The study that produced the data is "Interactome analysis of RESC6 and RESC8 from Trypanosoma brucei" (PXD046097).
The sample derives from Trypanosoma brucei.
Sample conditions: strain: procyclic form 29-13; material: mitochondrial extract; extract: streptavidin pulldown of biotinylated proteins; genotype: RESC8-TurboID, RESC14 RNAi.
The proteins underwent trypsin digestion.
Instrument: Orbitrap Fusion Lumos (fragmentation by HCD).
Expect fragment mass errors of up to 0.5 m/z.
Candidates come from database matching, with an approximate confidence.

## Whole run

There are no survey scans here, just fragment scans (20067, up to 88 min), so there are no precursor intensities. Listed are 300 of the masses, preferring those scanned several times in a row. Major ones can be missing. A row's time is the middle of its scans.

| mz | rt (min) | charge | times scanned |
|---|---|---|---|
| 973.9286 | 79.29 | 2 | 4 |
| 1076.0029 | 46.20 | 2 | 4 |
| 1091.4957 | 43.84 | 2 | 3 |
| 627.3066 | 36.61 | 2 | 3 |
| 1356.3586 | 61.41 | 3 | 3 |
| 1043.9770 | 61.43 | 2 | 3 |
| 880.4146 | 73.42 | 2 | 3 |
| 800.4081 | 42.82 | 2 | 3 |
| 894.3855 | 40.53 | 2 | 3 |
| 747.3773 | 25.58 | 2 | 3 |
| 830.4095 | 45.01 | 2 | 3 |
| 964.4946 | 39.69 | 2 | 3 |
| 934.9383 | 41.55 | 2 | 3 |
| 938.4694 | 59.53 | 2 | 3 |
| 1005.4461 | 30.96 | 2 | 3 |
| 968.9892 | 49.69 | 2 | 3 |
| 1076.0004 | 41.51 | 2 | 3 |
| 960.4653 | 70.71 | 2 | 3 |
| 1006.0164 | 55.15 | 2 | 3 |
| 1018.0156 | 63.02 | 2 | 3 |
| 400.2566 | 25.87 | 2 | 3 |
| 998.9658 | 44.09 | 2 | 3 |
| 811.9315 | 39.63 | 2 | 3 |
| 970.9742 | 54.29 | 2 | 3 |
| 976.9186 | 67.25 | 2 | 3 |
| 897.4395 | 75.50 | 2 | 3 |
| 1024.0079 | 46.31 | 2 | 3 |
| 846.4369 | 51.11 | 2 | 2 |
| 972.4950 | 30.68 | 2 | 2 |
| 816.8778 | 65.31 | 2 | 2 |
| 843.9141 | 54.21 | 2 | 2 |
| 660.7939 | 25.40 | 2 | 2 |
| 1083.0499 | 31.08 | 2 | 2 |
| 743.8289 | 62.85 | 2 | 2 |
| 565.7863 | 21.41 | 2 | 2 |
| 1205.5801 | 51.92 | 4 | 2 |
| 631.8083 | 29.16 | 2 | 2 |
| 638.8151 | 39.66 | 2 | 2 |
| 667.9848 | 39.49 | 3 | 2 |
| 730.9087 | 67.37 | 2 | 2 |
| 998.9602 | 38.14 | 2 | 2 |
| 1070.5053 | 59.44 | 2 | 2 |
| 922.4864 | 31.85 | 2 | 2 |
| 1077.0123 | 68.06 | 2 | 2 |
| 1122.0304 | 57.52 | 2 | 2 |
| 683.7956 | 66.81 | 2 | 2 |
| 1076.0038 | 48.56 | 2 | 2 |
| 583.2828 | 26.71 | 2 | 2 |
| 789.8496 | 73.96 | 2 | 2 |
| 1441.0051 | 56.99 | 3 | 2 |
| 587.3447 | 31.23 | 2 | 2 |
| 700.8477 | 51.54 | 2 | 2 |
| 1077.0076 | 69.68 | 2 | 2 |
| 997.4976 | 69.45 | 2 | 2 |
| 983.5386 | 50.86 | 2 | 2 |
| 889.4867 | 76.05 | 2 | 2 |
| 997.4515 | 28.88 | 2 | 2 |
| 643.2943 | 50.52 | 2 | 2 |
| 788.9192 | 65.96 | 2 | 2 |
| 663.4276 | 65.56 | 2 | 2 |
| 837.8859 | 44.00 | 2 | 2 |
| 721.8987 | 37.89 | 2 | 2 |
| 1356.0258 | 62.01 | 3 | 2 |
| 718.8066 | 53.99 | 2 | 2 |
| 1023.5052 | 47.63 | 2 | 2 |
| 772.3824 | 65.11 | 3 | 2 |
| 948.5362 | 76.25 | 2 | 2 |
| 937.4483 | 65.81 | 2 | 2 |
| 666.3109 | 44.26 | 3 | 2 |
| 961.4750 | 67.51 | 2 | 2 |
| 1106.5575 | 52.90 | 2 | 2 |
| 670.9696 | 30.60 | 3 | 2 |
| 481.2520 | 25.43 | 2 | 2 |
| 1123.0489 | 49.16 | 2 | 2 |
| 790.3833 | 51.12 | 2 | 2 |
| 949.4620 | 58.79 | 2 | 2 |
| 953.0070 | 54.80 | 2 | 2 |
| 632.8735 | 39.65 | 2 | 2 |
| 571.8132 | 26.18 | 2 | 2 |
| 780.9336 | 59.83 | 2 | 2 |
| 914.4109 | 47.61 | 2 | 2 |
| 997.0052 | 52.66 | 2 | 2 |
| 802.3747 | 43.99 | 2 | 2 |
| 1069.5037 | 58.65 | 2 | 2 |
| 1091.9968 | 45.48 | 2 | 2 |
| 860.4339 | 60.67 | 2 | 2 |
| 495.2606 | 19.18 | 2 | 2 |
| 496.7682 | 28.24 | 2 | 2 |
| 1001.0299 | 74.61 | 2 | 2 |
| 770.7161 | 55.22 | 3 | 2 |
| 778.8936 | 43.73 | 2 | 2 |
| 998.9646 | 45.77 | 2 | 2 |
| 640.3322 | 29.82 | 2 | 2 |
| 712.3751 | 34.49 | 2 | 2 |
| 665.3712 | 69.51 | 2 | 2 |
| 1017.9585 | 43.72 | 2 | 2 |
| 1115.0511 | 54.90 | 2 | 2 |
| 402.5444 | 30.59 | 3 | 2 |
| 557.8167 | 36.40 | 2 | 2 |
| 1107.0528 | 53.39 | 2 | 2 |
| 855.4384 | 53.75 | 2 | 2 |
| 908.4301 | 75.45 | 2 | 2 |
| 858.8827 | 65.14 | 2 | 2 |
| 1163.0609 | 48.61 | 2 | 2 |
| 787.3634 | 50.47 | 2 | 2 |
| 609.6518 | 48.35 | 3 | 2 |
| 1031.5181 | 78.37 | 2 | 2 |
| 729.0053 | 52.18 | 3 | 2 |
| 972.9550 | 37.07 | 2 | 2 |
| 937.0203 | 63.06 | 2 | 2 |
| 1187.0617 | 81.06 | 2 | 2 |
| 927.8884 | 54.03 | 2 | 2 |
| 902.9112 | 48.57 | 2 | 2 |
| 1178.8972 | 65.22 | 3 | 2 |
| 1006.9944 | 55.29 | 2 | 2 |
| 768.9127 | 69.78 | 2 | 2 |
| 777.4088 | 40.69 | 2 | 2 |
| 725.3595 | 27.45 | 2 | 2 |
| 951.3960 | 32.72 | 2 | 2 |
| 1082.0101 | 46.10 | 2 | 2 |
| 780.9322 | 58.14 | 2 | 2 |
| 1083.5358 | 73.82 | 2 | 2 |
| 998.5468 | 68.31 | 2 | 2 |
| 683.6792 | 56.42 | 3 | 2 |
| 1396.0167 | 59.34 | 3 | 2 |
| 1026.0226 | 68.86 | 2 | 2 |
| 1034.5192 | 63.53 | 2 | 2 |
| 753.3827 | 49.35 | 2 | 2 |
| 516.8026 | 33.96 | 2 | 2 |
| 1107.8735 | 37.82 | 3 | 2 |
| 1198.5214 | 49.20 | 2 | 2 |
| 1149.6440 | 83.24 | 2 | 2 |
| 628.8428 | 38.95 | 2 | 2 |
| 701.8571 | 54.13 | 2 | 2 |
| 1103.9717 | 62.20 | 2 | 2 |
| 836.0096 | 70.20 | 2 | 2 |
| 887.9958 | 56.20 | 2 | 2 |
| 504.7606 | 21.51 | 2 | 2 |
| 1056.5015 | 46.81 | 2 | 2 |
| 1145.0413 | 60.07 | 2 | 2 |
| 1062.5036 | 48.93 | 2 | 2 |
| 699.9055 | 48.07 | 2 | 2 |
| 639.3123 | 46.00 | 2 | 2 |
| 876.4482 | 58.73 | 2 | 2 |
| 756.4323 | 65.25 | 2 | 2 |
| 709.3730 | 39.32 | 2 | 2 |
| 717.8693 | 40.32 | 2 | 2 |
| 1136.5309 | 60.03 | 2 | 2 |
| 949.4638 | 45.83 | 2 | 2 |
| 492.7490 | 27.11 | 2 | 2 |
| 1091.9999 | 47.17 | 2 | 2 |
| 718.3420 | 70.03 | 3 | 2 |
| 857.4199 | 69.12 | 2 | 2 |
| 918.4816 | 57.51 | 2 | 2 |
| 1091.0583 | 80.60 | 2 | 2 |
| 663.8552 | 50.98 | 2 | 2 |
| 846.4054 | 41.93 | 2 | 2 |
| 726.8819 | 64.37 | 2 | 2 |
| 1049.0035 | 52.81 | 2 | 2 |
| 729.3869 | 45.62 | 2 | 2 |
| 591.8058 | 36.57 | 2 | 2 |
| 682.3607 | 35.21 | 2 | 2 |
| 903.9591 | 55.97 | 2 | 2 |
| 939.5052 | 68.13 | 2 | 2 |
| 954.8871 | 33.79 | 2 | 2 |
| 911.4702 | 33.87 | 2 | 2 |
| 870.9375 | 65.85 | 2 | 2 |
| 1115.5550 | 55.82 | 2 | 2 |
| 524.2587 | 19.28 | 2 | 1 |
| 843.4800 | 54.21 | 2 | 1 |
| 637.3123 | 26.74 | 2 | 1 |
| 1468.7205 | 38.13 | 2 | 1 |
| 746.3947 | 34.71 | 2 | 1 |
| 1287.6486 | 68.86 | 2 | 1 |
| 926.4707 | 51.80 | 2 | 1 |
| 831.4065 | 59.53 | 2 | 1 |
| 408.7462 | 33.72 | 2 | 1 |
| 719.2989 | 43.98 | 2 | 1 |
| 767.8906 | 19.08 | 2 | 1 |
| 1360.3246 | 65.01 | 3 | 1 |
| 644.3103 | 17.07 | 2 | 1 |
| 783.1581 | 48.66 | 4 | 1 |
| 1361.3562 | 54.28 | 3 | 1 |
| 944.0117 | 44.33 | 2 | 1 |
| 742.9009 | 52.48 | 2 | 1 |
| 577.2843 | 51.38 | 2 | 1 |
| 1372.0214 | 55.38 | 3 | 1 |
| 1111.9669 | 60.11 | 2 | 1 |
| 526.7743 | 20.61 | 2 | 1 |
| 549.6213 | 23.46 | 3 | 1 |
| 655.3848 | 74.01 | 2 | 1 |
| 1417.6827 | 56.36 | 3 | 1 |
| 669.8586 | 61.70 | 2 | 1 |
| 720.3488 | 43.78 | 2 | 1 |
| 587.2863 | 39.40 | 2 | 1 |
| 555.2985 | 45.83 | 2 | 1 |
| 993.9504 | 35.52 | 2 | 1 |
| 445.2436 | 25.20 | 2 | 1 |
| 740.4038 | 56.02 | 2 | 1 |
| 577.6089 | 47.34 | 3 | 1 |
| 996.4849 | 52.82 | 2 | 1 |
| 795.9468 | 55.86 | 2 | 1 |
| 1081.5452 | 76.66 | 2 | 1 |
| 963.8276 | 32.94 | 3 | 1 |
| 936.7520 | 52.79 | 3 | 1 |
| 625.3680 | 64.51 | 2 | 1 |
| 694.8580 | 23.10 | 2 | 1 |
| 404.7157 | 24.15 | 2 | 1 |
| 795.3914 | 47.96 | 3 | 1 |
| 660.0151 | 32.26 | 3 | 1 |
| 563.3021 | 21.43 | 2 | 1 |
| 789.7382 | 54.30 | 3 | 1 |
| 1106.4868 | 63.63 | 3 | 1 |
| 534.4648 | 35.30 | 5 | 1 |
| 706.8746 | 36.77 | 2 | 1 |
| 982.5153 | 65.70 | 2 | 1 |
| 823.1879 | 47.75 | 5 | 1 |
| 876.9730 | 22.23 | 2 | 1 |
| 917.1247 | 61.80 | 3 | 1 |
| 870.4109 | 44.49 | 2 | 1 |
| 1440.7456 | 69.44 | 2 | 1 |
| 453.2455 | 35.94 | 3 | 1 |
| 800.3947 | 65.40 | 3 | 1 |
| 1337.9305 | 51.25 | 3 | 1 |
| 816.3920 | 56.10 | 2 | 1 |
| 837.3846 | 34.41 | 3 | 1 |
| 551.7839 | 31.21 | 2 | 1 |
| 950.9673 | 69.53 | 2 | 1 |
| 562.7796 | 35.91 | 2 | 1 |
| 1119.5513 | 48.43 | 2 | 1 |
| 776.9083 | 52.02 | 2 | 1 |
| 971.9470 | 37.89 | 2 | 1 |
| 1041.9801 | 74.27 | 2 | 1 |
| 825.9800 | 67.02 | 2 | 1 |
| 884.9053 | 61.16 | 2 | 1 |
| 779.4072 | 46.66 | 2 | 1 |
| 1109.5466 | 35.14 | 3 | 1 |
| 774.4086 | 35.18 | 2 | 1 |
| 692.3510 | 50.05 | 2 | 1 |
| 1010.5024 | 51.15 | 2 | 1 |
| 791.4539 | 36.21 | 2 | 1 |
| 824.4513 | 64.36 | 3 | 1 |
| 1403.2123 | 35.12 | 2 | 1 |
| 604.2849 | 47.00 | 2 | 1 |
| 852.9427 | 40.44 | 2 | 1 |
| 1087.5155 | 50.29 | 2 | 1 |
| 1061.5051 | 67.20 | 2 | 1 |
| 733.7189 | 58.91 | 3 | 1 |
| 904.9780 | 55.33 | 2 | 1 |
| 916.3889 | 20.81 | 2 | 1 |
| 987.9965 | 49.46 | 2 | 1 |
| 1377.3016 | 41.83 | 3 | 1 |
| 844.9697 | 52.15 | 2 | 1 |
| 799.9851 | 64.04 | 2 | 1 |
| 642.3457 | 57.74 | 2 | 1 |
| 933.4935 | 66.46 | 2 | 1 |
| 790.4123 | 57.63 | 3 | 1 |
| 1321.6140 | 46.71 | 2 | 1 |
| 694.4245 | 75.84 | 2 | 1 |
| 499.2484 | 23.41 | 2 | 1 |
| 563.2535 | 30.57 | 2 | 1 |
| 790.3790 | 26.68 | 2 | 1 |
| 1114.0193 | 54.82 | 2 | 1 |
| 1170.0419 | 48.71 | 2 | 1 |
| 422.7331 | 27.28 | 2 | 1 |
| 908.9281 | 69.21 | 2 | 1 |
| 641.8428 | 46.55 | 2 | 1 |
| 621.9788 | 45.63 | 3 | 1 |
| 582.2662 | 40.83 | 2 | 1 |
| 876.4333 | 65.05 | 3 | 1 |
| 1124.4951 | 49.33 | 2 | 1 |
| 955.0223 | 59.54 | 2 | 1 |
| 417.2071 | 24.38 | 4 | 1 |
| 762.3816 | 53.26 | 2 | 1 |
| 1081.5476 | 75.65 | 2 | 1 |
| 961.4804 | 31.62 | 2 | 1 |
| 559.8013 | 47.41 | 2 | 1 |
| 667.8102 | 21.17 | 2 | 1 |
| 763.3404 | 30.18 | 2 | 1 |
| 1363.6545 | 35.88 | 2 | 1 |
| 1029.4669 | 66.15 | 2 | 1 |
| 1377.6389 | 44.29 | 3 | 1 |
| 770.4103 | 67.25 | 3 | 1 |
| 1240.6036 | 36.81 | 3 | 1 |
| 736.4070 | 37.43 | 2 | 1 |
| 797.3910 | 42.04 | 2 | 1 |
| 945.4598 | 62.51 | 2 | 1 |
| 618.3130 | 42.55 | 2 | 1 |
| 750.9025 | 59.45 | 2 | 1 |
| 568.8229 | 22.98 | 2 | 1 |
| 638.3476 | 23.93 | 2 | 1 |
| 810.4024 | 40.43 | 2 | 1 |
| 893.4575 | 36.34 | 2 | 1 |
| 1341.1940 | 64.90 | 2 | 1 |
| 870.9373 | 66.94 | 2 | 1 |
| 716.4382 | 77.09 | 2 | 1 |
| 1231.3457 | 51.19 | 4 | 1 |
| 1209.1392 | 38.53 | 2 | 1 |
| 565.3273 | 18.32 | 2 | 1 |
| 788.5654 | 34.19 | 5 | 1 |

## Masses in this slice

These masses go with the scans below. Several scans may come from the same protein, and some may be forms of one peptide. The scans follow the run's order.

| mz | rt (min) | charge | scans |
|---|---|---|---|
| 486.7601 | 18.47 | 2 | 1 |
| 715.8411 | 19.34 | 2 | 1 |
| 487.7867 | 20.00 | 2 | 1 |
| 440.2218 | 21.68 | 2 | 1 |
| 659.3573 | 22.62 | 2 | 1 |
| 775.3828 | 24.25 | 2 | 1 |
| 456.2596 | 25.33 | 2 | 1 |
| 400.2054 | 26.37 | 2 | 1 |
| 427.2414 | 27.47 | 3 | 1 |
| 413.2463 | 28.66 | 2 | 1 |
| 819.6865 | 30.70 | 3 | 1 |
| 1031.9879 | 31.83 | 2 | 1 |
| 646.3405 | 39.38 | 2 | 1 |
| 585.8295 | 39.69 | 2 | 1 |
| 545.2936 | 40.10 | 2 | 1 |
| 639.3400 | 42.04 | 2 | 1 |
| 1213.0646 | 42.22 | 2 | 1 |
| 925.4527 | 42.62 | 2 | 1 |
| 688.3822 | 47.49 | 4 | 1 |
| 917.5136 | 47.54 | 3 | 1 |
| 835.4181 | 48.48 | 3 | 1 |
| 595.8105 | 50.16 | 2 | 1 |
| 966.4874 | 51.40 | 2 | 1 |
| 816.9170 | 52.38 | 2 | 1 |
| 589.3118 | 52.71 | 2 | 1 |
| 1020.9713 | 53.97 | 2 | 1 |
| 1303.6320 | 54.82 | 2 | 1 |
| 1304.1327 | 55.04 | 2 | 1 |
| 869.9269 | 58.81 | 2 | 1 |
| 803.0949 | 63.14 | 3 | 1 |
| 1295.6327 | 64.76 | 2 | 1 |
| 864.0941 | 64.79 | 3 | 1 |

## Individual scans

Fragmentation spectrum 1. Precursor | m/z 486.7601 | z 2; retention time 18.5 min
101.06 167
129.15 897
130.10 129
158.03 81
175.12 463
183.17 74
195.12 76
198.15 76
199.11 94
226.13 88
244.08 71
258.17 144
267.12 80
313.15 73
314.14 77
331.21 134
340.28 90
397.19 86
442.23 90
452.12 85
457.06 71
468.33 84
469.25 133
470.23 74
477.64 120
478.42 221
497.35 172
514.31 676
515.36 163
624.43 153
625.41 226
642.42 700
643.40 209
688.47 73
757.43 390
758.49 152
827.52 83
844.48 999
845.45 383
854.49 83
Call: KSDQPIER (99%)
Ions assigned: 175.12 y1 +R, 514.31 y4 +PIE, 642.42 y5 +Q, 757.43 y6 +D, 844.48 y7 +S, 331.21 b3 +KSD, 497.35 y4-NH3, 624.43 y5-H2O, 625.41 y5-NH3, 827.52 y7-NH3, 198.15 b2-H2O, 199.11 b2-NH3, 313.15 b3-H2O, 314.14 b3-NH3, 442.23 b4-NH3, 101.06 a1, 477.64 precursor-H2O²⁺, 515.36 y4 M+1, 643.40 y5 M+1, 758.49 y6 M+1, 845.45 y7 M+1

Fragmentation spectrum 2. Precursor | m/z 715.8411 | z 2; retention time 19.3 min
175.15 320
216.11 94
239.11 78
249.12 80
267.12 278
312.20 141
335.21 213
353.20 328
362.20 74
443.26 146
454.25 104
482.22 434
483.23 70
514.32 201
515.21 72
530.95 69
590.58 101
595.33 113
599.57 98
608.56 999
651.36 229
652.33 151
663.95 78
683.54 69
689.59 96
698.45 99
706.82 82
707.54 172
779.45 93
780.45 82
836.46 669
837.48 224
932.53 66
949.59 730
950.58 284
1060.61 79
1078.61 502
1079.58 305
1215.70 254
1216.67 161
Call: SQHELGQHAMHR (99%)
Ions assigned: 175.15 y1 +R, 312.20 y2 +H, 443.26 y3 +M, 514.32 y4 +A, 651.36 y5 +H, 779.45 y6 +Q, 836.46 y7 +G, 949.59 y8 +L, 1078.61 y9 +E, 1215.70 y10 +H, 608.56 y10²⁺, 216.11 b2 +SQ, 353.20 b3 +H, 482.22 b4 +E, 595.33 b5 +L, 780.45 b7 +GQ, 932.53 y8-NH3, 1060.61 y9-H2O, 530.95 y9-H2O²⁺, 599.57 y10-H2O²⁺, 335.21 b3-H2O, 454.25 a4, 706.82 precursor-H2O²⁺, 483.23 b4 M+1, 515.21 y4 M+1, 837.48 y7 M+1, 950.58 y8 M+1, 1079.58 y9 M+1, 1216.67 y10 M+1

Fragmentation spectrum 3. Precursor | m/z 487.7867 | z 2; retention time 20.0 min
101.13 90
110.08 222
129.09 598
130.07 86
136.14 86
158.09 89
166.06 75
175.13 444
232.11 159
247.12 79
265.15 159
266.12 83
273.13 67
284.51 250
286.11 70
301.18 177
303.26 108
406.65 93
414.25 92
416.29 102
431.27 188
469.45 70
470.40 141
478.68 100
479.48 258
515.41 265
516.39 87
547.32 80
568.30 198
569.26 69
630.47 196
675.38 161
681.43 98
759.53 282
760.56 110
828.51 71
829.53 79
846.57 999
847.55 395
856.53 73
Call: KSEDVLKR (99%)
Ions assigned: 175.13 y1 +R, 303.26 y2 +K, 416.29 y3 +L, 515.41 y4 +V, 630.47 y5 +D, 759.53 y6 +E, 846.57 y7 +S, 158.09 y1-NH3, 286.11 y2-NH3, 828.51 y7-H2O, 829.53 y7-NH3, 101.13 a1, 478.68 precursor-H2O²⁺, 516.39 y4 M+1, 760.56 y6 M+1, 847.55 y7 M+1

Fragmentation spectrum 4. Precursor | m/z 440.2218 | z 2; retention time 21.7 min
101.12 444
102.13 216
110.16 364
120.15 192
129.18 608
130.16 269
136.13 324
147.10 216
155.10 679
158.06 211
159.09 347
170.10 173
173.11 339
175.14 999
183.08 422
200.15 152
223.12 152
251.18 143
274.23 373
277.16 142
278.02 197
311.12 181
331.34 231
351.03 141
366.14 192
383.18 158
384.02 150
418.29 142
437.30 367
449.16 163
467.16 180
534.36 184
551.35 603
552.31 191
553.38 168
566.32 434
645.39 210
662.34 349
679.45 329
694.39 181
Call: EAQNYVR (99%)
Ions assigned: 175.14 y1 +R, 274.23 y2 +V, 437.30 y3 +Y, 551.35 y4 +N, 679.45 y5 +Q, 183.08 b2-H2O, 311.12 b3-H2O, 173.11 a2, 136.13 Imm-Y, 552.31 y4 M+1

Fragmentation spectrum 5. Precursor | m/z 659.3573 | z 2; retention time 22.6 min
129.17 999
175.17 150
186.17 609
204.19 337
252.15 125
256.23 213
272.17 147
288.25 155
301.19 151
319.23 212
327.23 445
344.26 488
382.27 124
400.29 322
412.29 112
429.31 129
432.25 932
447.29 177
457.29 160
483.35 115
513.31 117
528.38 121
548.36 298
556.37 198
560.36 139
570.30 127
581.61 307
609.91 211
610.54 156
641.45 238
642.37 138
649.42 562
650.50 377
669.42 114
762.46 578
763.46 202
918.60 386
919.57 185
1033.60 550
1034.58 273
Call: VGKDGVITTQDGK (99%)
Ions assigned: 204.19 y2 +GK, 319.23 y3 +D, 447.29 y4 +Q, 548.36 y5 +T, 649.42 y6 +T, 762.46 y7 +I, 918.60 y9 +GV, 1033.60 y10 +D, 581.61 y11²⁺ +K, 609.91 y12²⁺ +G, 400.29 b4, 457.29 b5 +G, 556.37 b6 +V, 669.42 b7 +I, 186.17 y2-H2O, 301.19 y3-H2O, 382.27 b4-H2O, 129.17 a2, 528.38 a6, 641.45 a7, 429.31 a5 or y4-H2O, 763.46 y7 M+1, 919.57 y9 M+1, 1034.58 y10 M+1

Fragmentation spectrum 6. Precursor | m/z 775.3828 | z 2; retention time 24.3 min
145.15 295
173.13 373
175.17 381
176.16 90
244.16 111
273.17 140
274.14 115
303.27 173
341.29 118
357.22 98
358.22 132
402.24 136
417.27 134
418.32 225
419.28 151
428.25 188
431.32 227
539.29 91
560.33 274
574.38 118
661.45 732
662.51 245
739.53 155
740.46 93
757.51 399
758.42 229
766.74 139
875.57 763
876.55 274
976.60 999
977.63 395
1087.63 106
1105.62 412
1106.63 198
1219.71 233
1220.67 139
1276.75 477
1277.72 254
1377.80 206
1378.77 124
Call: TATGNETTLTEQQR (99%)
Ions assigned: 175.17 y1 +R, 303.27 y2 +Q, 431.32 y3 +Q, 560.33 y4 +E, 661.45 y5 +T, 875.57 y7 +TL, 976.60 y8 +T, 1105.62 y9 +E, 1219.71 y10 +N, 1276.75 y11 +G, 1377.80 y12 +T, 173.13 b2 +TA, 574.38 b6, 757.51 y6-NH3, 1087.63 y9-H2O, 428.25 b5-NH3, 145.15 a2, 417.27 a5, 766.74 precursor-H2O²⁺, 662.51 y5 M+1, 876.55 y7 M+1, 977.63 y8 M+1, 1106.63 y9 M+1, 1220.67 y10 M+1, 1277.72 y11 M+1, 1378.77 y12 M+1

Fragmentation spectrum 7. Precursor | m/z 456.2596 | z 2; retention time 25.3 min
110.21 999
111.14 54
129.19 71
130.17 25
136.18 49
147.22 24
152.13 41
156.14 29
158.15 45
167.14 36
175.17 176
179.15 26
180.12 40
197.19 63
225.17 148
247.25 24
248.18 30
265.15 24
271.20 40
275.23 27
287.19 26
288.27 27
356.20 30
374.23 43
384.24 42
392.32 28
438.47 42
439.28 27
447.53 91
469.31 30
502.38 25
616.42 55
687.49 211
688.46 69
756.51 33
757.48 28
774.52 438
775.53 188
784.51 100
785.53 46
Call: HSANTLLR (99%)
Ions assigned: 175.17 y1 +R, 288.27 y2 +L, 502.38 y4 +TL, 616.42 y5 +N, 687.49 y6 +A, 774.52 y7 +S, 225.17 b2 +HS, 158.15 y1-NH3, 271.20 y2-NH3, 384.24 y3-NH3, 756.51 y7-H2O, 392.32 b4-H2O, 197.19 a2, 447.53 precursor-H2O²⁺, 688.46 y6 M+1, 775.53 y7 M+1

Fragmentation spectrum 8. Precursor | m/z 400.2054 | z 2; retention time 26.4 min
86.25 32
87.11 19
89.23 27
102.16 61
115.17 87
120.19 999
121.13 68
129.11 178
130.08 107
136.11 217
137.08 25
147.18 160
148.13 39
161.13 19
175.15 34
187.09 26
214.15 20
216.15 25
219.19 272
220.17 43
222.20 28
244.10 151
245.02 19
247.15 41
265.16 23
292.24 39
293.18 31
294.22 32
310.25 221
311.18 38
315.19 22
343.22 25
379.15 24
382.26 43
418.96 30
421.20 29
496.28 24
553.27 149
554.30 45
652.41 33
Call: FVGGEYK (99%)
Ions assigned: 147.18 y1 +K, 310.25 y2 +Y, 496.28 y4 +GE, 553.27 y5 +G, 652.41 y6 +V, 247.15 b2 +FV, 129.11 y1-H2O, 292.24 y2-H2O, 421.20 y3-H2O, 343.22 b4-H2O, 219.19 a2, 136.11 Imm-Y, 554.30 y5 M+1

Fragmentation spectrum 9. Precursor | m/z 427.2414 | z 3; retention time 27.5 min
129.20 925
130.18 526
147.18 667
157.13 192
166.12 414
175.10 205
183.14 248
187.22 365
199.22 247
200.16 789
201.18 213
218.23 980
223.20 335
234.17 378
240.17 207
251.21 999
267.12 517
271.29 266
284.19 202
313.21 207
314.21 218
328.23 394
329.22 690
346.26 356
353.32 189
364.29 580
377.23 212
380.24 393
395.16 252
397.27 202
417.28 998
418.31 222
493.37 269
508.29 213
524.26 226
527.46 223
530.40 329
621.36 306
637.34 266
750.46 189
Call: ILHEQELAQAK (99%)
Ions assigned: 147.18 y1 +K, 218.23 y2 +A, 346.26 y3 +Q, 417.28 y4 +A, 530.40 y5 +L, 527.46 y9²⁺, 364.29 b3 +ILH, 493.37 b4 +E, 621.36 b5 +Q, 750.46 b6 +E, 129.20 y1-H2O, 200.16 y2-H2O, 328.23 y3-H2O, 199.22 a2, 418.31 y4 M+1

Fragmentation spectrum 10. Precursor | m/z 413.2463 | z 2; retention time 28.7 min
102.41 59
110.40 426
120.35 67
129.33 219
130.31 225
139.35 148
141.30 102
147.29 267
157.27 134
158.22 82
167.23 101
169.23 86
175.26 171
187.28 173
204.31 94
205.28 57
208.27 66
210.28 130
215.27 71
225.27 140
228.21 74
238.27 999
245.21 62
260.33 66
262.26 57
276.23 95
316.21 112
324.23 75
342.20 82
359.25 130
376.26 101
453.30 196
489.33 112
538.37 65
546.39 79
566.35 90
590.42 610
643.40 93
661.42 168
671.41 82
Call: HSVELLK (95%)
Ions assigned: 147.29 y1 +K, 260.33 y2 +L, 225.27 b2 +HS, 324.23 b3 +V, 453.30 b4 +E, 566.35 b5 +L, 129.33 y1-H2O, 671.41 y6-NH3, 208.27 b2-NH3, 661.42 b6-H2O, 538.37 a5

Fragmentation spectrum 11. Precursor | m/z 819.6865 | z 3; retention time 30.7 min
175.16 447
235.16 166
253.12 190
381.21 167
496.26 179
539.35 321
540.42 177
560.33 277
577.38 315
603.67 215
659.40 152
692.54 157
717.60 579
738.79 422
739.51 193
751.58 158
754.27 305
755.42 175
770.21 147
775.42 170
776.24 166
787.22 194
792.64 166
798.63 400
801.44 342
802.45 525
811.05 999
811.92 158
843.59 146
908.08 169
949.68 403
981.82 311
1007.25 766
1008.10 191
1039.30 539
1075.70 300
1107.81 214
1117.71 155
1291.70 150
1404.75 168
Call: DQHDFEQRPDDIC[Carbamidomethyl]M[Oxidation]DNLHR (99%)
Ions assigned: 175.16 y1 +R, 539.35 y4 +NLH, 801.44 y6 +M[Oxidation]D, 843.59 y13²⁺, 908.08 y14²⁺ +E, 981.82 y15²⁺ +F, 1039.30 y16²⁺ +D, 1107.81 y17²⁺ +H, 738.79 y17³⁺, 381.21 b3 +DQH, 496.26 b4 +D, 577.38 b9²⁺, 754.27 b6-H2O, 692.54 b11²⁺ or y11-H2O²⁺, 755.42 b6-H2O M+1

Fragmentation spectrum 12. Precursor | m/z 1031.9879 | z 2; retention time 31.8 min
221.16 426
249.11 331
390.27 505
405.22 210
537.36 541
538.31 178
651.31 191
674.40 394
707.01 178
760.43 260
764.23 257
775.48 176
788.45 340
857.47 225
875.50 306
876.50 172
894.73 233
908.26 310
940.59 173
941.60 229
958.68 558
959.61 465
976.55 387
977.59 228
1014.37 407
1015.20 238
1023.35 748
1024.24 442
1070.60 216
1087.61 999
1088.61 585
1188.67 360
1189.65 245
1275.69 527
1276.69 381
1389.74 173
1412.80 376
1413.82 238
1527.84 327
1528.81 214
Call: TFSSLDHSTPTNTHFNEK (99%)
Ions assigned: 390.27 y3 +NEK, 537.36 y4 +F, 674.40 y5 +H, 775.48 y6 +T, 1087.61 y9 +PTN, 1188.67 y10 +T, 1275.69 y11 +S, 1412.80 y12 +H, 707.01 y12²⁺, 1527.84 y13 +D, 908.26 y16²⁺ +SSL, 249.11 b2 +TF, 651.31 b6, 788.45 b7 +H, 875.50 b8 +S, 976.55 b9 +T, 1389.74 b13, 894.73 b16²⁺ +HFN, 1070.60 y9-NH3, 405.22 b4-H2O, 857.47 b8-H2O, 221.16 a2, 760.43 a7, 764.23 b14²⁺ or y13²⁺, 1023.35 precursor-H2O²⁺, 538.31 y4 M+1, 876.50 b8 M+1, 977.59 b9 M+1, 1088.61 y9 M+1, 1189.65 y10 M+1, 1276.69 y11 M+1, 1413.82 y12 M+1, 1528.81 y13 M+1

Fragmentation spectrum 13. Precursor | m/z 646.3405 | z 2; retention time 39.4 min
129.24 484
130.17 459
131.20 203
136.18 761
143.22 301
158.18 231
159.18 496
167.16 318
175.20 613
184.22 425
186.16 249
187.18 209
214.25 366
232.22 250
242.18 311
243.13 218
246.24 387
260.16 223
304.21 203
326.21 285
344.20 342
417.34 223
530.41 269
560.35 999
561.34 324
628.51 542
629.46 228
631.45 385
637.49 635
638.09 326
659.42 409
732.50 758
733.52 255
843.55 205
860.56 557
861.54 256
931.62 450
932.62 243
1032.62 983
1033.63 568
Call: QMTAQTTLLER (99%)
Ions assigned: 175.20 y1 +R, 304.21 y2 +E, 417.34 y3 +L, 530.41 y4 +L, 631.45 y5 +T, 732.50 y6 +T, 860.56 y7 +Q, 931.62 y8 +A, 1032.62 y9 +T, 260.16 b2 +QM, 560.35 b5 +TAQ, 158.18 y1-NH3, 843.55 y7-NH3, 242.18 b2-H2O, 344.20 b3-NH3, 232.22 a2, 637.49 precursor-H2O²⁺, 561.34 b5 M+1, 733.52 y6 M+1, 861.54 y7 M+1, 932.62 y8 M+1, 1033.63 y9 M+1

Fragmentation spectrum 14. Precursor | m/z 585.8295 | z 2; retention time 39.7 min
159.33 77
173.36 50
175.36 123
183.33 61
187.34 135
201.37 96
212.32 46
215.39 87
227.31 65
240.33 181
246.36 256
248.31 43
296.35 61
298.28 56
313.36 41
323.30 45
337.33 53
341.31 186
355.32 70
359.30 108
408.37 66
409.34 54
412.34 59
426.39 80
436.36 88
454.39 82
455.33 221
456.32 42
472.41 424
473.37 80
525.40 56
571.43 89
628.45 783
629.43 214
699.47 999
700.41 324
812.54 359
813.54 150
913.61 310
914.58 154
Call: GTVTLAGVPEAR (99%)
Ions assigned: 175.36 y1 +R, 246.36 y2 +A, 571.43 y5 +VPE, 628.45 y6 +G, 699.47 y7 +A, 812.54 y8 +L, 913.61 y9 +T, 159.33 b2 +GT, 359.30 b4 +VT, 240.33 b3-H2O, 341.31 b4-H2O, 454.39 b5-H2O, 525.40 b6-H2O, 455.33 y4-NH3 or b5-NH3, 472.41 b5 or y4, 629.43 y6 M+1, 700.41 y7 M+1, 813.54 y8 M+1, 914.58 y9 M+1

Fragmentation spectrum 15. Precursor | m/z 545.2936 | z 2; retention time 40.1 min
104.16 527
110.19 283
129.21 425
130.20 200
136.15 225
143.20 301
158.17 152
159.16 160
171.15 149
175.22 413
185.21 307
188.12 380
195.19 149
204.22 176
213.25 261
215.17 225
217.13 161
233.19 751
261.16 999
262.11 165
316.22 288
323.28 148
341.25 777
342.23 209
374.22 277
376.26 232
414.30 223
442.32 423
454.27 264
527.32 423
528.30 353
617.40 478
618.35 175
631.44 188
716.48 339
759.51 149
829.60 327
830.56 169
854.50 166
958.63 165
Call: MELVYLHGK (99%)
Ions assigned: 204.22 y2 +GK, 341.25 y3 +H, 454.27 y4 +L, 617.40 y5 +Y, 716.48 y6 +V, 829.60 y7 +L, 958.63 y8 +E, 261.16 b2 +ME, 374.22 b3 +L, 129.21 y1-H2O, 323.28 y3-H2O, 233.19 a2, 110.19 Imm-H, 136.15 Imm-Y, 830.56 y7 M+1

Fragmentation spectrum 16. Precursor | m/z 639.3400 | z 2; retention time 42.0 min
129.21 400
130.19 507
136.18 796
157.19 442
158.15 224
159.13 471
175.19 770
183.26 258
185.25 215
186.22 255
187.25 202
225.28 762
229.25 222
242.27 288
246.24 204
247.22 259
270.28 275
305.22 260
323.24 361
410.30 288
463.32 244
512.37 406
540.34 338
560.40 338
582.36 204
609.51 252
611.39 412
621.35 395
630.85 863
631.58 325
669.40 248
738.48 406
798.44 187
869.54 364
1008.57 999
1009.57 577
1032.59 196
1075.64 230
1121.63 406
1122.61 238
Call: RIPLEEMYAR (99%)
Ions assigned: 175.19 y1 +R, 246.24 y2 +A, 540.34 y4 +MY, 669.40 y5 +E, 798.44 y6 +E, 1008.57 y8 +PL, 1121.63 y9 +I, 270.28 b2 +RI, 609.51 b5 +PLE, 305.22 b5²⁺, 738.48 b6 +E, 869.54 b7 +M, 1032.59 b8 +Y, 157.19 y1-H2O, 229.25 y2-NH3, 463.32 b4-NH3, 129.21 a1, 242.27 a2, 1075.64 a9, 136.18 Imm-Y, 1009.57 y8 M+1, 1122.61 y9 M+1

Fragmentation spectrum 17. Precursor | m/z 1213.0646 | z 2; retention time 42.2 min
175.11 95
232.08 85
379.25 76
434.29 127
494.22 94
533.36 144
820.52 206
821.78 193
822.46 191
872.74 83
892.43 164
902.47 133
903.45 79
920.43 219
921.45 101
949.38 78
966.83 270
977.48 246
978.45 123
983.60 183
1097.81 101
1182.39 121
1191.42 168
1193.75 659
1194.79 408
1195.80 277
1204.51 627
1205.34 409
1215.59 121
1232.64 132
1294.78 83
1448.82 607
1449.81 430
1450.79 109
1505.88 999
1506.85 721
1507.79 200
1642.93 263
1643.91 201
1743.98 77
Call: C[Carbamidomethyl]AFDSTTHGPGTPLYGTEVGTTR (99%)
Ions assigned: 175.11 y1 +R, 434.29 y4 +GTT, 533.36 y5 +V, 820.52 y8 +GTE, 983.60 y9 +Y, 1193.75 y11 +PL, 1294.78 y12 +T, 1448.82 y14 +PG, 1505.88 y15 +G, 1642.93 y16 +H, 1743.98 y17 +T, 872.74 y17²⁺, 966.83 y19²⁺ +ST, 1097.81 y21²⁺ +FD, 232.08 b2 +C[Carbamidomethyl]A, 379.25 b3 +F, 494.22 b4 +D, 920.43 b8, 977.48 b9 +G, 1232.64 b12 +PGT, 902.47 b8-H2O, 1215.59 b12-NH3, 892.43 a8, 949.38 a9, 1204.51 precursor-H2O²⁺, 921.45 b8 M+1, 978.45 b9 M+1, 1194.79 y11 M+1, 1449.81 y14 M+1, 1506.85 y15 M+1, 1643.91 y16 M+1

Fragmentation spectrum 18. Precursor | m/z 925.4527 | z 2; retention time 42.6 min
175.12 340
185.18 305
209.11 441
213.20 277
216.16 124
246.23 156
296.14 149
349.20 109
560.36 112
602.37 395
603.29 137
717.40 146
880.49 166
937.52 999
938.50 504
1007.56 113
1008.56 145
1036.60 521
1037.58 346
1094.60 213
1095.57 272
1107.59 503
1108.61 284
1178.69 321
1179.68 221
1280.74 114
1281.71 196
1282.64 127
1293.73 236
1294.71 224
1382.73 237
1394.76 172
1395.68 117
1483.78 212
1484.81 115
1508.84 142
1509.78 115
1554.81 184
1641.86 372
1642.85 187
Call: VLENTDAAVGYDAQLDR (99%)
Ions assigned: 175.12 y1 +R, 602.37 y5, 717.40 y6 +D, 880.49 y7 +Y, 937.52 y8 +G, 1036.60 y9 +V, 1107.59 y10 +A, 1178.69 y11 +A, 1293.73 y12 +D, 1394.76 y13 +T, 1508.84 y14 +N, 213.20 b2 +VL, 185.18 a2, 603.29 y5 M+1, 938.50 y8 M+1, 1037.58 y9 M+1, 1108.61 y10 M+1, 1179.68 y11 M+1, 1294.71 y12 M+1, 1395.68 y13 M+1, 1509.78 y14 M+1

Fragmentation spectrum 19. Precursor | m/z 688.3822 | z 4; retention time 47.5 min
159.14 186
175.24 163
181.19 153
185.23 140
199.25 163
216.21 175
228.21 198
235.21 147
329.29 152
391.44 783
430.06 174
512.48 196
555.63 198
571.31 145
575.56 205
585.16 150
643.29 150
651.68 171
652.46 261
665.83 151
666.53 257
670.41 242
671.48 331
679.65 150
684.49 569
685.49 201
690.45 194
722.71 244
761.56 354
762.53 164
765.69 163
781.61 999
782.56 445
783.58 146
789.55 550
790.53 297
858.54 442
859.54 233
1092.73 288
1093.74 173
Call: RPYATTVPHSGYLSKPTLPPVEALR (90%)
Ions assigned: 175.24 y1 +R, 684.49 y6, 781.61 y7 +P, 391.44 y7²⁺, 1092.73 y10 +PTL, 690.45 b6, 789.55 b7 +V, 512.48 b9²⁺ +PH, 665.83 b12²⁺ +SGY, 722.71 b13²⁺ +L, 858.54 a8, 685.49 y6 M+1, 782.56 y7 M+1, 790.53 b7 M+1, 1093.74 y10 M+1

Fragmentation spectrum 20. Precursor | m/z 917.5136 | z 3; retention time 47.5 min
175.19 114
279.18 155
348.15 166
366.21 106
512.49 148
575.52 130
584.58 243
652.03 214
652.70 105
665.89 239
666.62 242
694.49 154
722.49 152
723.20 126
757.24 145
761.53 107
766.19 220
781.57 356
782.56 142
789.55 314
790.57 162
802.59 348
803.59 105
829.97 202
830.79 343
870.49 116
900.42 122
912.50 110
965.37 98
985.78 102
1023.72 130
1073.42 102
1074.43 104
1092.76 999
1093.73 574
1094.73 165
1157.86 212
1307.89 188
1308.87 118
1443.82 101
The same neutral mass as scan 19, at another charge and at about the same time. Shared peaks include scan 19's b7, b9²⁺, b12²⁺, y1, y7 and y10.
Call: RPYATTVPHSGYLSKPTLPPVEALR (90%)
Ions assigned: 175.19 y1 +R, 781.57 y7, 1092.76 y10 +PTL, 1307.89 y12 +SK, 789.55 b7, 1023.72 b9 +PH, 512.49 b9²⁺, 584.58 b11²⁺ +SG, 665.89 b12²⁺ +Y, 1443.82 b13 +L, 766.19 b14²⁺ +S, 829.97 b15²⁺ +K, 985.78 b18²⁺ +PTL, 761.53 a7, 722.49 b13²⁺ or b20³⁺, 782.56 y7 M+1, 790.57 b7 M+1, 1093.73 y10 M+1, 1308.87 y12 M+1

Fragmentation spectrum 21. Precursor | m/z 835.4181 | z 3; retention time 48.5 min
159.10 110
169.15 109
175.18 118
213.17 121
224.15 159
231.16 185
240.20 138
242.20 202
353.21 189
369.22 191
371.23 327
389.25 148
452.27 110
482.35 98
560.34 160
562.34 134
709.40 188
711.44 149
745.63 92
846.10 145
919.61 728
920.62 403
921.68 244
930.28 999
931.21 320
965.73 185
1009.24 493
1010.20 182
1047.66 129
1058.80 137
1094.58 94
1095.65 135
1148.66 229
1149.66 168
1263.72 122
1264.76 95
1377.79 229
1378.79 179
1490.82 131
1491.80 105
Call: GTTEVSAPAAELNDTKPIFGNSER (99%)
Ions assigned: 175.18 y1 +R, 562.34 y5, 709.40 y6 +F, 919.61 y8 +PI, 1047.66 y9 +K, 1148.66 y10 +T, 1263.72 y11 +D, 1377.79 y12 +N, 1490.82 y13 +L, 846.10 y15²⁺ +AE, 930.28 y17²⁺ +PA, 965.73 y18²⁺ +A, 1009.24 y19²⁺ +S, 1058.80 y20²⁺ +V, 159.10 b2 +GT, 389.25 b4 +TE, 242.20 b3-H2O, 371.23 b4-H2O, 920.62 y8 M+1, 1149.66 y10 M+1, 1264.76 y11 M+1, 1378.79 y12 M+1, 1491.80 y13 M+1

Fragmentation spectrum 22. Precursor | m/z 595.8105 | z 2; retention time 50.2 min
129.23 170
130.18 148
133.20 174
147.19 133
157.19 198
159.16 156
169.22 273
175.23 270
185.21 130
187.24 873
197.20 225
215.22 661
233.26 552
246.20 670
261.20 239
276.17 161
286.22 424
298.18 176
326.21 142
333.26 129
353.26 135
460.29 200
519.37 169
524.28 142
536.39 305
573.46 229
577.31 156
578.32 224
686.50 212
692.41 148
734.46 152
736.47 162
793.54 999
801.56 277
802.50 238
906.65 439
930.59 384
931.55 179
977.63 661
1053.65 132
Call: M[Oxidation]LEDLIVDAR (99%)
Ions assigned: 175.23 y1 +R, 246.20 y2 +A, 460.29 y4 +VD, 573.46 y5 +I, 686.50 y6 +L, 801.56 y7 +D, 930.59 y8 +E, 261.20 b2 +M[Oxidation]L, 157.19 y1-H2O, 233.26 a2, 931.55 y8 M+1

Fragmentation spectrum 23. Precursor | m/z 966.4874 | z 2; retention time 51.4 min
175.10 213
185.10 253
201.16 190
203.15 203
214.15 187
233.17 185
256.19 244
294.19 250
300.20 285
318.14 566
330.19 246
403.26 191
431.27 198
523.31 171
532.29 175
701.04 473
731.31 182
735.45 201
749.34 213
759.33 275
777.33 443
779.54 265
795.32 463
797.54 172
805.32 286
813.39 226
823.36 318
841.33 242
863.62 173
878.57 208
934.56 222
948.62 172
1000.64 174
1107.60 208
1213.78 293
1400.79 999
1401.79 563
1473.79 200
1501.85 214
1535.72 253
Call: TTDITPMTAHQLVNDFK (99%)
Ions assigned: 294.19 y2 +FK, 523.31 y4 +ND, 735.45 y6 +LV, 863.62 y7 +Q, 1000.64 y8 +H, 1400.79 y12, 701.04 y12²⁺, 1501.85 y13 +T, 203.15 b2 +TT, 318.14 b3 +D, 431.27 b4 +I, 532.29 b5 +T, 185.10 b2-H2O, 300.20 b3-H2O, 175.10 a2, 403.26 a4, 1401.79 y12 M+1

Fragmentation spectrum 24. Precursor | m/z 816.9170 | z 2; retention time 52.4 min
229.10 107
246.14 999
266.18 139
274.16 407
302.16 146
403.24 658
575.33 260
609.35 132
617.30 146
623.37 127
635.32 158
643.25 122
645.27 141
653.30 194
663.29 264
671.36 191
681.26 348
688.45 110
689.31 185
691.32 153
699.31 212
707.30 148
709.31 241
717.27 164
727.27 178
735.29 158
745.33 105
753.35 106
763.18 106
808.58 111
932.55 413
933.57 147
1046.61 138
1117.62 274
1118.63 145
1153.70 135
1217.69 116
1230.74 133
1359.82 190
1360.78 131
Call: C[Carbamidomethyl]IEIANPFLHQYK (99%)
Ions assigned: 575.33 y4, 688.45 y5 +L, 932.55 y7 +PF, 1046.61 y8 +N, 1117.62 y9 +A, 1230.74 y10 +I, 1359.82 y11 +E, 274.16 b2 +C[Carbamidomethyl]I, 403.24 b3 +E, 246.14 a2, 671.36 y5-NH3 or y11-H2O²⁺, 933.57 y7 M+1, 1118.63 y9 M+1, 1360.78 y11 M+1

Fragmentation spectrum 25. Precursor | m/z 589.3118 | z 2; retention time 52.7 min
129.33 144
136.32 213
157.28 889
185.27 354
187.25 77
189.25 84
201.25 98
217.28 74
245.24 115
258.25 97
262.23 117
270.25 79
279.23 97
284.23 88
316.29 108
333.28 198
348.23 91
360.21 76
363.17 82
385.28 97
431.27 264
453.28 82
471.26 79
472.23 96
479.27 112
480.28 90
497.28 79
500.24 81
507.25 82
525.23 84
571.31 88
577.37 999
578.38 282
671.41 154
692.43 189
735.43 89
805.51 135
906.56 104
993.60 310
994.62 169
Call: ALSTLDPFADK (99%)
Ions assigned: 262.23 y2 +DK, 333.28 y3 +A, 577.37 y5 +PF, 692.43 y6 +D, 805.51 y7 +L, 906.56 y8 +T, 993.60 y9 +S, 497.28 y9²⁺, 185.27 b2 +AL, 245.24 y2-NH3, 316.29 y3-NH3, 157.28 a2, 578.38 y5 M+1, 994.62 y9 M+1

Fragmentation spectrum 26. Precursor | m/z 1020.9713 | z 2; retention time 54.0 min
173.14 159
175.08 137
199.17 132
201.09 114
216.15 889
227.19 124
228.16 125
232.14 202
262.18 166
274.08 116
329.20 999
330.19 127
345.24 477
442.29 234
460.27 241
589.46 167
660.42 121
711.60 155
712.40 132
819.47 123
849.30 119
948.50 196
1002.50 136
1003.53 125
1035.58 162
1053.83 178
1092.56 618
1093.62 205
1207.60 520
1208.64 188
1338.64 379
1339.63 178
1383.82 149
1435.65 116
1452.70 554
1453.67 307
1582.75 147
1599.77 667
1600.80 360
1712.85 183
Call: SQLLFNMDGSSNSAEDIGR (99%)
Ions assigned: 175.08 y1 +R, 232.14 y2 +G, 345.24 y3 +I, 460.27 y4 +D, 660.42 y6 +AE, 948.50 y9 +SNS, 1035.58 y10 +S, 1092.56 y11 +G, 1207.60 y12 +D, 1338.64 y13 +M, 1452.70 y14 +N, 1599.77 y15 +F, 1712.85 y16 +L, 216.15 b2 +SQ, 329.20 b3 +L, 442.29 b4 +L, 1582.75 y15-NH3, 199.17 b2-NH3, 589.46 y5 or b5, 1435.65 b14-NH3 or y14-NH3, 1208.64 y12 M+1, 1339.63 y13 M+1, 1453.67 y14 M+1, 1600.80 y15 M+1

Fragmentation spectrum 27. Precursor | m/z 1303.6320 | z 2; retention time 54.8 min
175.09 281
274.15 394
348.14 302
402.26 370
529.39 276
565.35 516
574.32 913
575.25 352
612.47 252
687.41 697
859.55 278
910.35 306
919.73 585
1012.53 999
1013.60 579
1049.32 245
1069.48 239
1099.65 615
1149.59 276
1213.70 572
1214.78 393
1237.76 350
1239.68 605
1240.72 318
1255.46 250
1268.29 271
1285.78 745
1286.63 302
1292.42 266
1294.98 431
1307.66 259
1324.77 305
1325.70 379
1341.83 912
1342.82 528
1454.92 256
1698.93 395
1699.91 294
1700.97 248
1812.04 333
Call: LC[Carbamidomethyl]TSVSM[Oxidation]LDEIQNSPEVLGDQVR (99%)
Ions assigned: 175.09 y1 +R, 402.26 y3 +QV, 574.32 y5 +GD, 687.41 y6 +L, 1012.53 y9 +PEV, 1099.65 y10 +S, 1213.70 y11 +N, 1341.83 y12 +Q, 1454.92 y13 +I, 1698.93 y15 +DE, 1812.04 y16 +L, 274.15 y2 or b2, 1294.98 precursor-H2O²⁺, 575.25 y5 M+1, 1013.60 y9 M+1, 1214.78 y11 M+1, 1342.82 y12 M+1, 1699.91 y15 M+1

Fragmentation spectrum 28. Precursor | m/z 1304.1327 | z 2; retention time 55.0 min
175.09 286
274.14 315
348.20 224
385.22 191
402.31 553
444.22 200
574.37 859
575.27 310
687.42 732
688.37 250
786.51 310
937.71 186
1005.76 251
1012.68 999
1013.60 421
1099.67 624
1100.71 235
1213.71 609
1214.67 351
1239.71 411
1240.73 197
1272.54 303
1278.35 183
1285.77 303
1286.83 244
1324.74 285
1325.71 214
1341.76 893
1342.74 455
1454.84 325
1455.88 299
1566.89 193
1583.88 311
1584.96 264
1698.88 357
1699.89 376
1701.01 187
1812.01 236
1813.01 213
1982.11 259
Call: LC[Carbamidomethyl]TSVSM[Oxidation]LDEIQNSPEVLGDQVR via the M+1 peak (95%)
Ions assigned: 175.09 y1 +R, 402.31 y3 +QV, 574.37 y5 +GD, 687.42 y6 +L, 786.51 y7 +V, 1012.68 y9 +PE, 1099.67 y10 +S, 1213.71 y11 +N, 1341.76 y12 +Q, 1454.84 y13 +I, 1583.88 y14 +E, 1698.88 y15 +D, 1812.01 y16 +L, 274.14 b2 +LC[Carbamidomethyl], 385.22 y3-NH3, 1324.74 y12-NH3, 1566.89 y14-NH3, 444.22 b4-H2O, 575.27 y5 M+1, 688.37 y6 M+1, 1013.60 y9 M+1, 1100.71 y10 M+1, 1214.67 y11 M+1, 1325.71 y12-NH3 M+1, 1342.74 y12 M+1, 1455.88 y13 M+1, 1584.96 y14 M+1, 1699.89 y15 M+1, 1813.01 y16 M+1

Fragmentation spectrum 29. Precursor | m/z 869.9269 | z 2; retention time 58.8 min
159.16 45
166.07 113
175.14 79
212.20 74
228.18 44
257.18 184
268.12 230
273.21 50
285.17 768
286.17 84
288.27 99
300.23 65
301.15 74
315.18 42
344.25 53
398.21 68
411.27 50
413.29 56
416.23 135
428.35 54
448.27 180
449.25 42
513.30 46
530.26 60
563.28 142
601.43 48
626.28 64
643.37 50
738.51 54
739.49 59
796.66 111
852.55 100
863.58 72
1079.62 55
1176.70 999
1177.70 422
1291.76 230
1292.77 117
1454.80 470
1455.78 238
Call: FHYDPSEYVLAELR (99%)
Ions assigned: 175.14 y1 +R, 288.27 y2 +L, 601.43 y5 +LAE, 863.58 y7 +YV, 1079.62 y9 +SE, 1176.70 y10 +P, 1291.76 y11 +D, 1454.80 y12 +Y, 796.66 y13²⁺ +H, 285.17 b2 +FH, 448.27 b3 +Y, 563.28 b4 +D, 268.12 b2-NH3, 643.37 b5-NH3, 257.18 a2, 449.25 b3 M+1, 1177.70 y10 M+1, 1292.77 y11 M+1, 1455.78 y12 M+1

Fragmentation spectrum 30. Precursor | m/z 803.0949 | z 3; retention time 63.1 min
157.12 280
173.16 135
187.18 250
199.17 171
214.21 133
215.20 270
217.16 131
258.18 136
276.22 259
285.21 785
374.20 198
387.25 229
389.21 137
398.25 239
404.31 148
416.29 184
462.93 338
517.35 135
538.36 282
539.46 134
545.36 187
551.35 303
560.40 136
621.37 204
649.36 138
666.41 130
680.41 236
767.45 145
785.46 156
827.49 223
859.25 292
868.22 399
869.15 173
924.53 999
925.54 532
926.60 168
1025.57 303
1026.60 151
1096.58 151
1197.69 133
Call: GVQLFKPPTLETATPFEFQEK (99%)
Ions assigned: 276.22 y2 +EK, 404.31 y3 +Q, 551.35 y4 +F, 680.41 y5 +E, 827.49 y6 +F, 924.53 y7 +P, 462.93 y7²⁺, 1025.57 y8 +T, 1096.58 y9 +A, 1197.69 y10 +T, 868.22 y15²⁺, 157.12 b2 +GV, 285.21 b3 +Q, 398.25 b4 +L, 545.36 b5 +F, 258.18 y2-H2O, 387.25 y3-NH3, 517.35 a5, 925.54 y7 M+1, 1026.60 y8 M+1

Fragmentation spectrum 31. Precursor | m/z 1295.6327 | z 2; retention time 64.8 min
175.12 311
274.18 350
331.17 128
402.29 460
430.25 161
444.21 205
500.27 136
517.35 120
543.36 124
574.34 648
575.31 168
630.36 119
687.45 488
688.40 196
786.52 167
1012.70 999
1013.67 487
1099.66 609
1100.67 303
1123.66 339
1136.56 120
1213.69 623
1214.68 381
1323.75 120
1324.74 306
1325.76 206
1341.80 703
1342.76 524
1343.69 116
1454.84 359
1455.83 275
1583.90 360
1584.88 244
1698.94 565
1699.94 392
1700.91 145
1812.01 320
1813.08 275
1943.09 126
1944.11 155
Compared with scan 27, this peptide measures about 16.00 Da lighter. The peaks in common include that scan's y6, y9, y10, y11, y12, y13, y15 and y16.
Call: LC[Carbamidomethyl]TSVSMLDEIQNSPEVLGDQVR (99%)
Ions assigned: 175.12 y1 +R, 402.29 y3 +QV, 517.35 y4 +D, 574.34 y5 +G, 687.45 y6 +L, 786.52 y7 +V, 1012.70 y9 +PE, 1099.66 y10 +S, 1213.69 y11 +N, 1341.80 y12 +Q, 1454.84 y13 +I, 1583.90 y14 +E, 1698.94 y15 +D, 1812.01 y16 +L, 1943.09 y17 +M, 1136.56 b10, 500.27 y4-NH3, 1323.75 y12-H2O, 1324.74 y12-NH3, 444.21 b4-H2O, 543.36 b5-H2O, 630.36 b6-H2O, 274.18 b2 or y2, 575.31 y5 M+1, 688.40 y6 M+1, 1013.67 y9 M+1, 1100.67 y10 M+1, 1214.68 y11 M+1, 1325.76 y12-NH3 M+1, 1342.76 y12 M+1, 1455.83 y13 M+1, 1584.88 y14 M+1, 1699.94 y15 M+1, 1813.08 y16 M+1, 1944.11 y17 M+1

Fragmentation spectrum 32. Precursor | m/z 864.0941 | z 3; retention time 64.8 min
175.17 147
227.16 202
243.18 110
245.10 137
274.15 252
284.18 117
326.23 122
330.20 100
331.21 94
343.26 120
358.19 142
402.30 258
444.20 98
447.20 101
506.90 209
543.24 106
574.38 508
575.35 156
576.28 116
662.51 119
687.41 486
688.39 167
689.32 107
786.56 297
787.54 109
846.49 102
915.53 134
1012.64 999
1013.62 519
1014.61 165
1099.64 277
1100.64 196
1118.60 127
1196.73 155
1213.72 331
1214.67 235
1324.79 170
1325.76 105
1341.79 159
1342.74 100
The same neutral mass as scan 31, in a different charge state and at about the same time. Recurring here: that scan's y3, y5, y6, y7, y9, y10, y11 and y12.
Call: LC[Carbamidomethyl]TSVSMLDEIQNSPEVLGDQVR (99%)
Ions assigned: 175.17 y1 +R, 402.30 y3 +QV, 574.38 y5 +GD, 687.41 y6 +L, 786.56 y7 +V, 915.53 y8 +E, 1012.64 y9 +P, 506.90 y9²⁺, 1099.64 y10 +S, 1213.72 y11 +N, 1341.79 y12 +Q, 662.51 y12-H2O²⁺, 444.20 b4-H2O, 543.24 b5-H2O, 1118.60 b10-H2O, 274.15 b2 or y2, 575.35 y5 M+1, 688.39 y6 M+1, 787.54 y7 M+1, 1013.62 y9 M+1, 1100.64 y10 M+1, 1214.67 y11 M+1, 1342.74 y12 M+1

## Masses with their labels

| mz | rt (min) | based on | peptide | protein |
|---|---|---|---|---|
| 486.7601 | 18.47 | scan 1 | KSDQPIER | Tb08.29O9.260 |
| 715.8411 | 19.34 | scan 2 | SQHELGQHAMHR | Tb05.28F8.230 |
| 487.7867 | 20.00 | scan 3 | KSEDVLKR | Tb08.29O9.260 |
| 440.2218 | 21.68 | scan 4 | EAQNYVR | Tb08.29O9.260 |
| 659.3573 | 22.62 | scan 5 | VGKDGVITTQDGK | HSP60 |
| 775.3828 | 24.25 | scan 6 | TATGNETTLTEQQR | Tb08.10K10.440 |
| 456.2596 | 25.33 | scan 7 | HSANTLLR | Tb08.29O9.260 |
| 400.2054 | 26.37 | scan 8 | FVGGEYK | Tb05.28F8.230 |
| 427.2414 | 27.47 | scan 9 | ILHEQELAQAK | Tb05.28F8.230 |
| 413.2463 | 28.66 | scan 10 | HSVELLK | Tb08.29O9.260 |
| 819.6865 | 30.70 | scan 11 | DQHDFEQRPDDIC[Carbamidomethyl]M[Oxidation]DNLHR | Tb05.28F8.230 |
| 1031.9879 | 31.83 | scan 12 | TFSSLDHSTPTNTHFNEK | Tb05.28F8.230 |
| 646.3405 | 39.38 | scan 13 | QMTAQTTLLER | SURF1-like protein (Q385U9) |
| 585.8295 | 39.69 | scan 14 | GTVTLAGVPEAR | Tb05.28F8.230 |
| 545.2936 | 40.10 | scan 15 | MELVYLHGK | Tb08.29O9.260 |
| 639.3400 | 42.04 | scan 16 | RIPLEEMYAR | Tb05.28F8.230 |
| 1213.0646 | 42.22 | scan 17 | C[Carbamidomethyl]AFDSTTHGPGTPLYGTEVGTTR | Tb05.28F8.230 |
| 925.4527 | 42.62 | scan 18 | VLENTDAAVGYDAQLDR | HSP60 |
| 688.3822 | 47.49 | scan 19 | RPYATTVPHSGYLSKPTLPPVEALR | Tb08.29O9.260 |
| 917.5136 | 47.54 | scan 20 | RPYATTVPHSGYLSKPTLPPVEALR | Tb08.29O9.260 |
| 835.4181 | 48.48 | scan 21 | GTTEVSAPAAELNDTKPIFGNSER | Tb08.10K10.440 |
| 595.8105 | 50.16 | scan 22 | M[Oxidation]LEDLIVDAR | Tb08.29O9.260 |
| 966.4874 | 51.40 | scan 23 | TTDITPMTAHQLVNDFK | Tb08.29O9.260 |
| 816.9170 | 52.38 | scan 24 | C[Carbamidomethyl]IEIANPFLHQYK | Tb05.28F8.230 |
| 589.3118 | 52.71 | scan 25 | ALSTLDPFADK | Tb08.29O9.260 |
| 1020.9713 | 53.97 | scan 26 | SQLLFNMDGSSNSAEDIGR | Tb05.28F8.230 |
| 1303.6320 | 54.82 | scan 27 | LC[Carbamidomethyl]TSVSM[Oxidation]LDEIQNSPEVLGDQVR | Tb08.29O9.260 |
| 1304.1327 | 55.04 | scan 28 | LC[Carbamidomethyl]TSVSM[Oxidation]LDEIQNSPEVLGDQVR via the M+1 peak | Tb08.29O9.260 |
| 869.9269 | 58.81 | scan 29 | FHYDPSEYVLAELR | Tb08.29O9.260 |
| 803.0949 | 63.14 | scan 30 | GVQLFKPPTLETATPFEFQEK | Tb08.29O9.260 |
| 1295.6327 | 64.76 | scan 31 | LC[Carbamidomethyl]TSVSMLDEIQNSPEVLGDQVR | Tb08.29O9.260 |
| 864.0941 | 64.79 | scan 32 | LC[Carbamidomethyl]TSVSMLDEIQNSPEVLGDQVR | Tb08.29O9.260 |

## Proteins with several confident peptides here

- Scans 1, 3, 4, 7, 10, 15, 19, 20, 22, 23, 25, 27, 28, 29, 30, 31 and 32: 13 peptides of Paraflagellar rod component (Tb08.29O9.260, Q580G8). These scans cover residues 9-33, 49-56, 69-89, 152-191, 250-271, 317-325, 333-349, 460-467, 504-510 and 547-557 of its 778 residues.
- Scans 2, 8, 9, 11, 12, 14, 16, 17, 24 and 26: 10 peptides of Mitochondrial processing peptidase, beta subunit, putative (Tb05.28F8.230, Q57W51). These scans cover residues 158-199, 245-263, 304-315, 319-349, 391-401, 406-424 and 432-441 of its 489 residues.
- Scans 5 and 18: 2 peptides of Chaperonin HSP60, mitochondrial (HSP60, Q37683). These scans cover residues 176-188 and 482-498 of its 562 residues.
- Scans 6 and 21: 2 peptides of Kinetoplast-associated protein, putative (Tb08.10K10.440, Q57YV4). These scans cover residues 238-261 and 837-850 of its 1028 residues.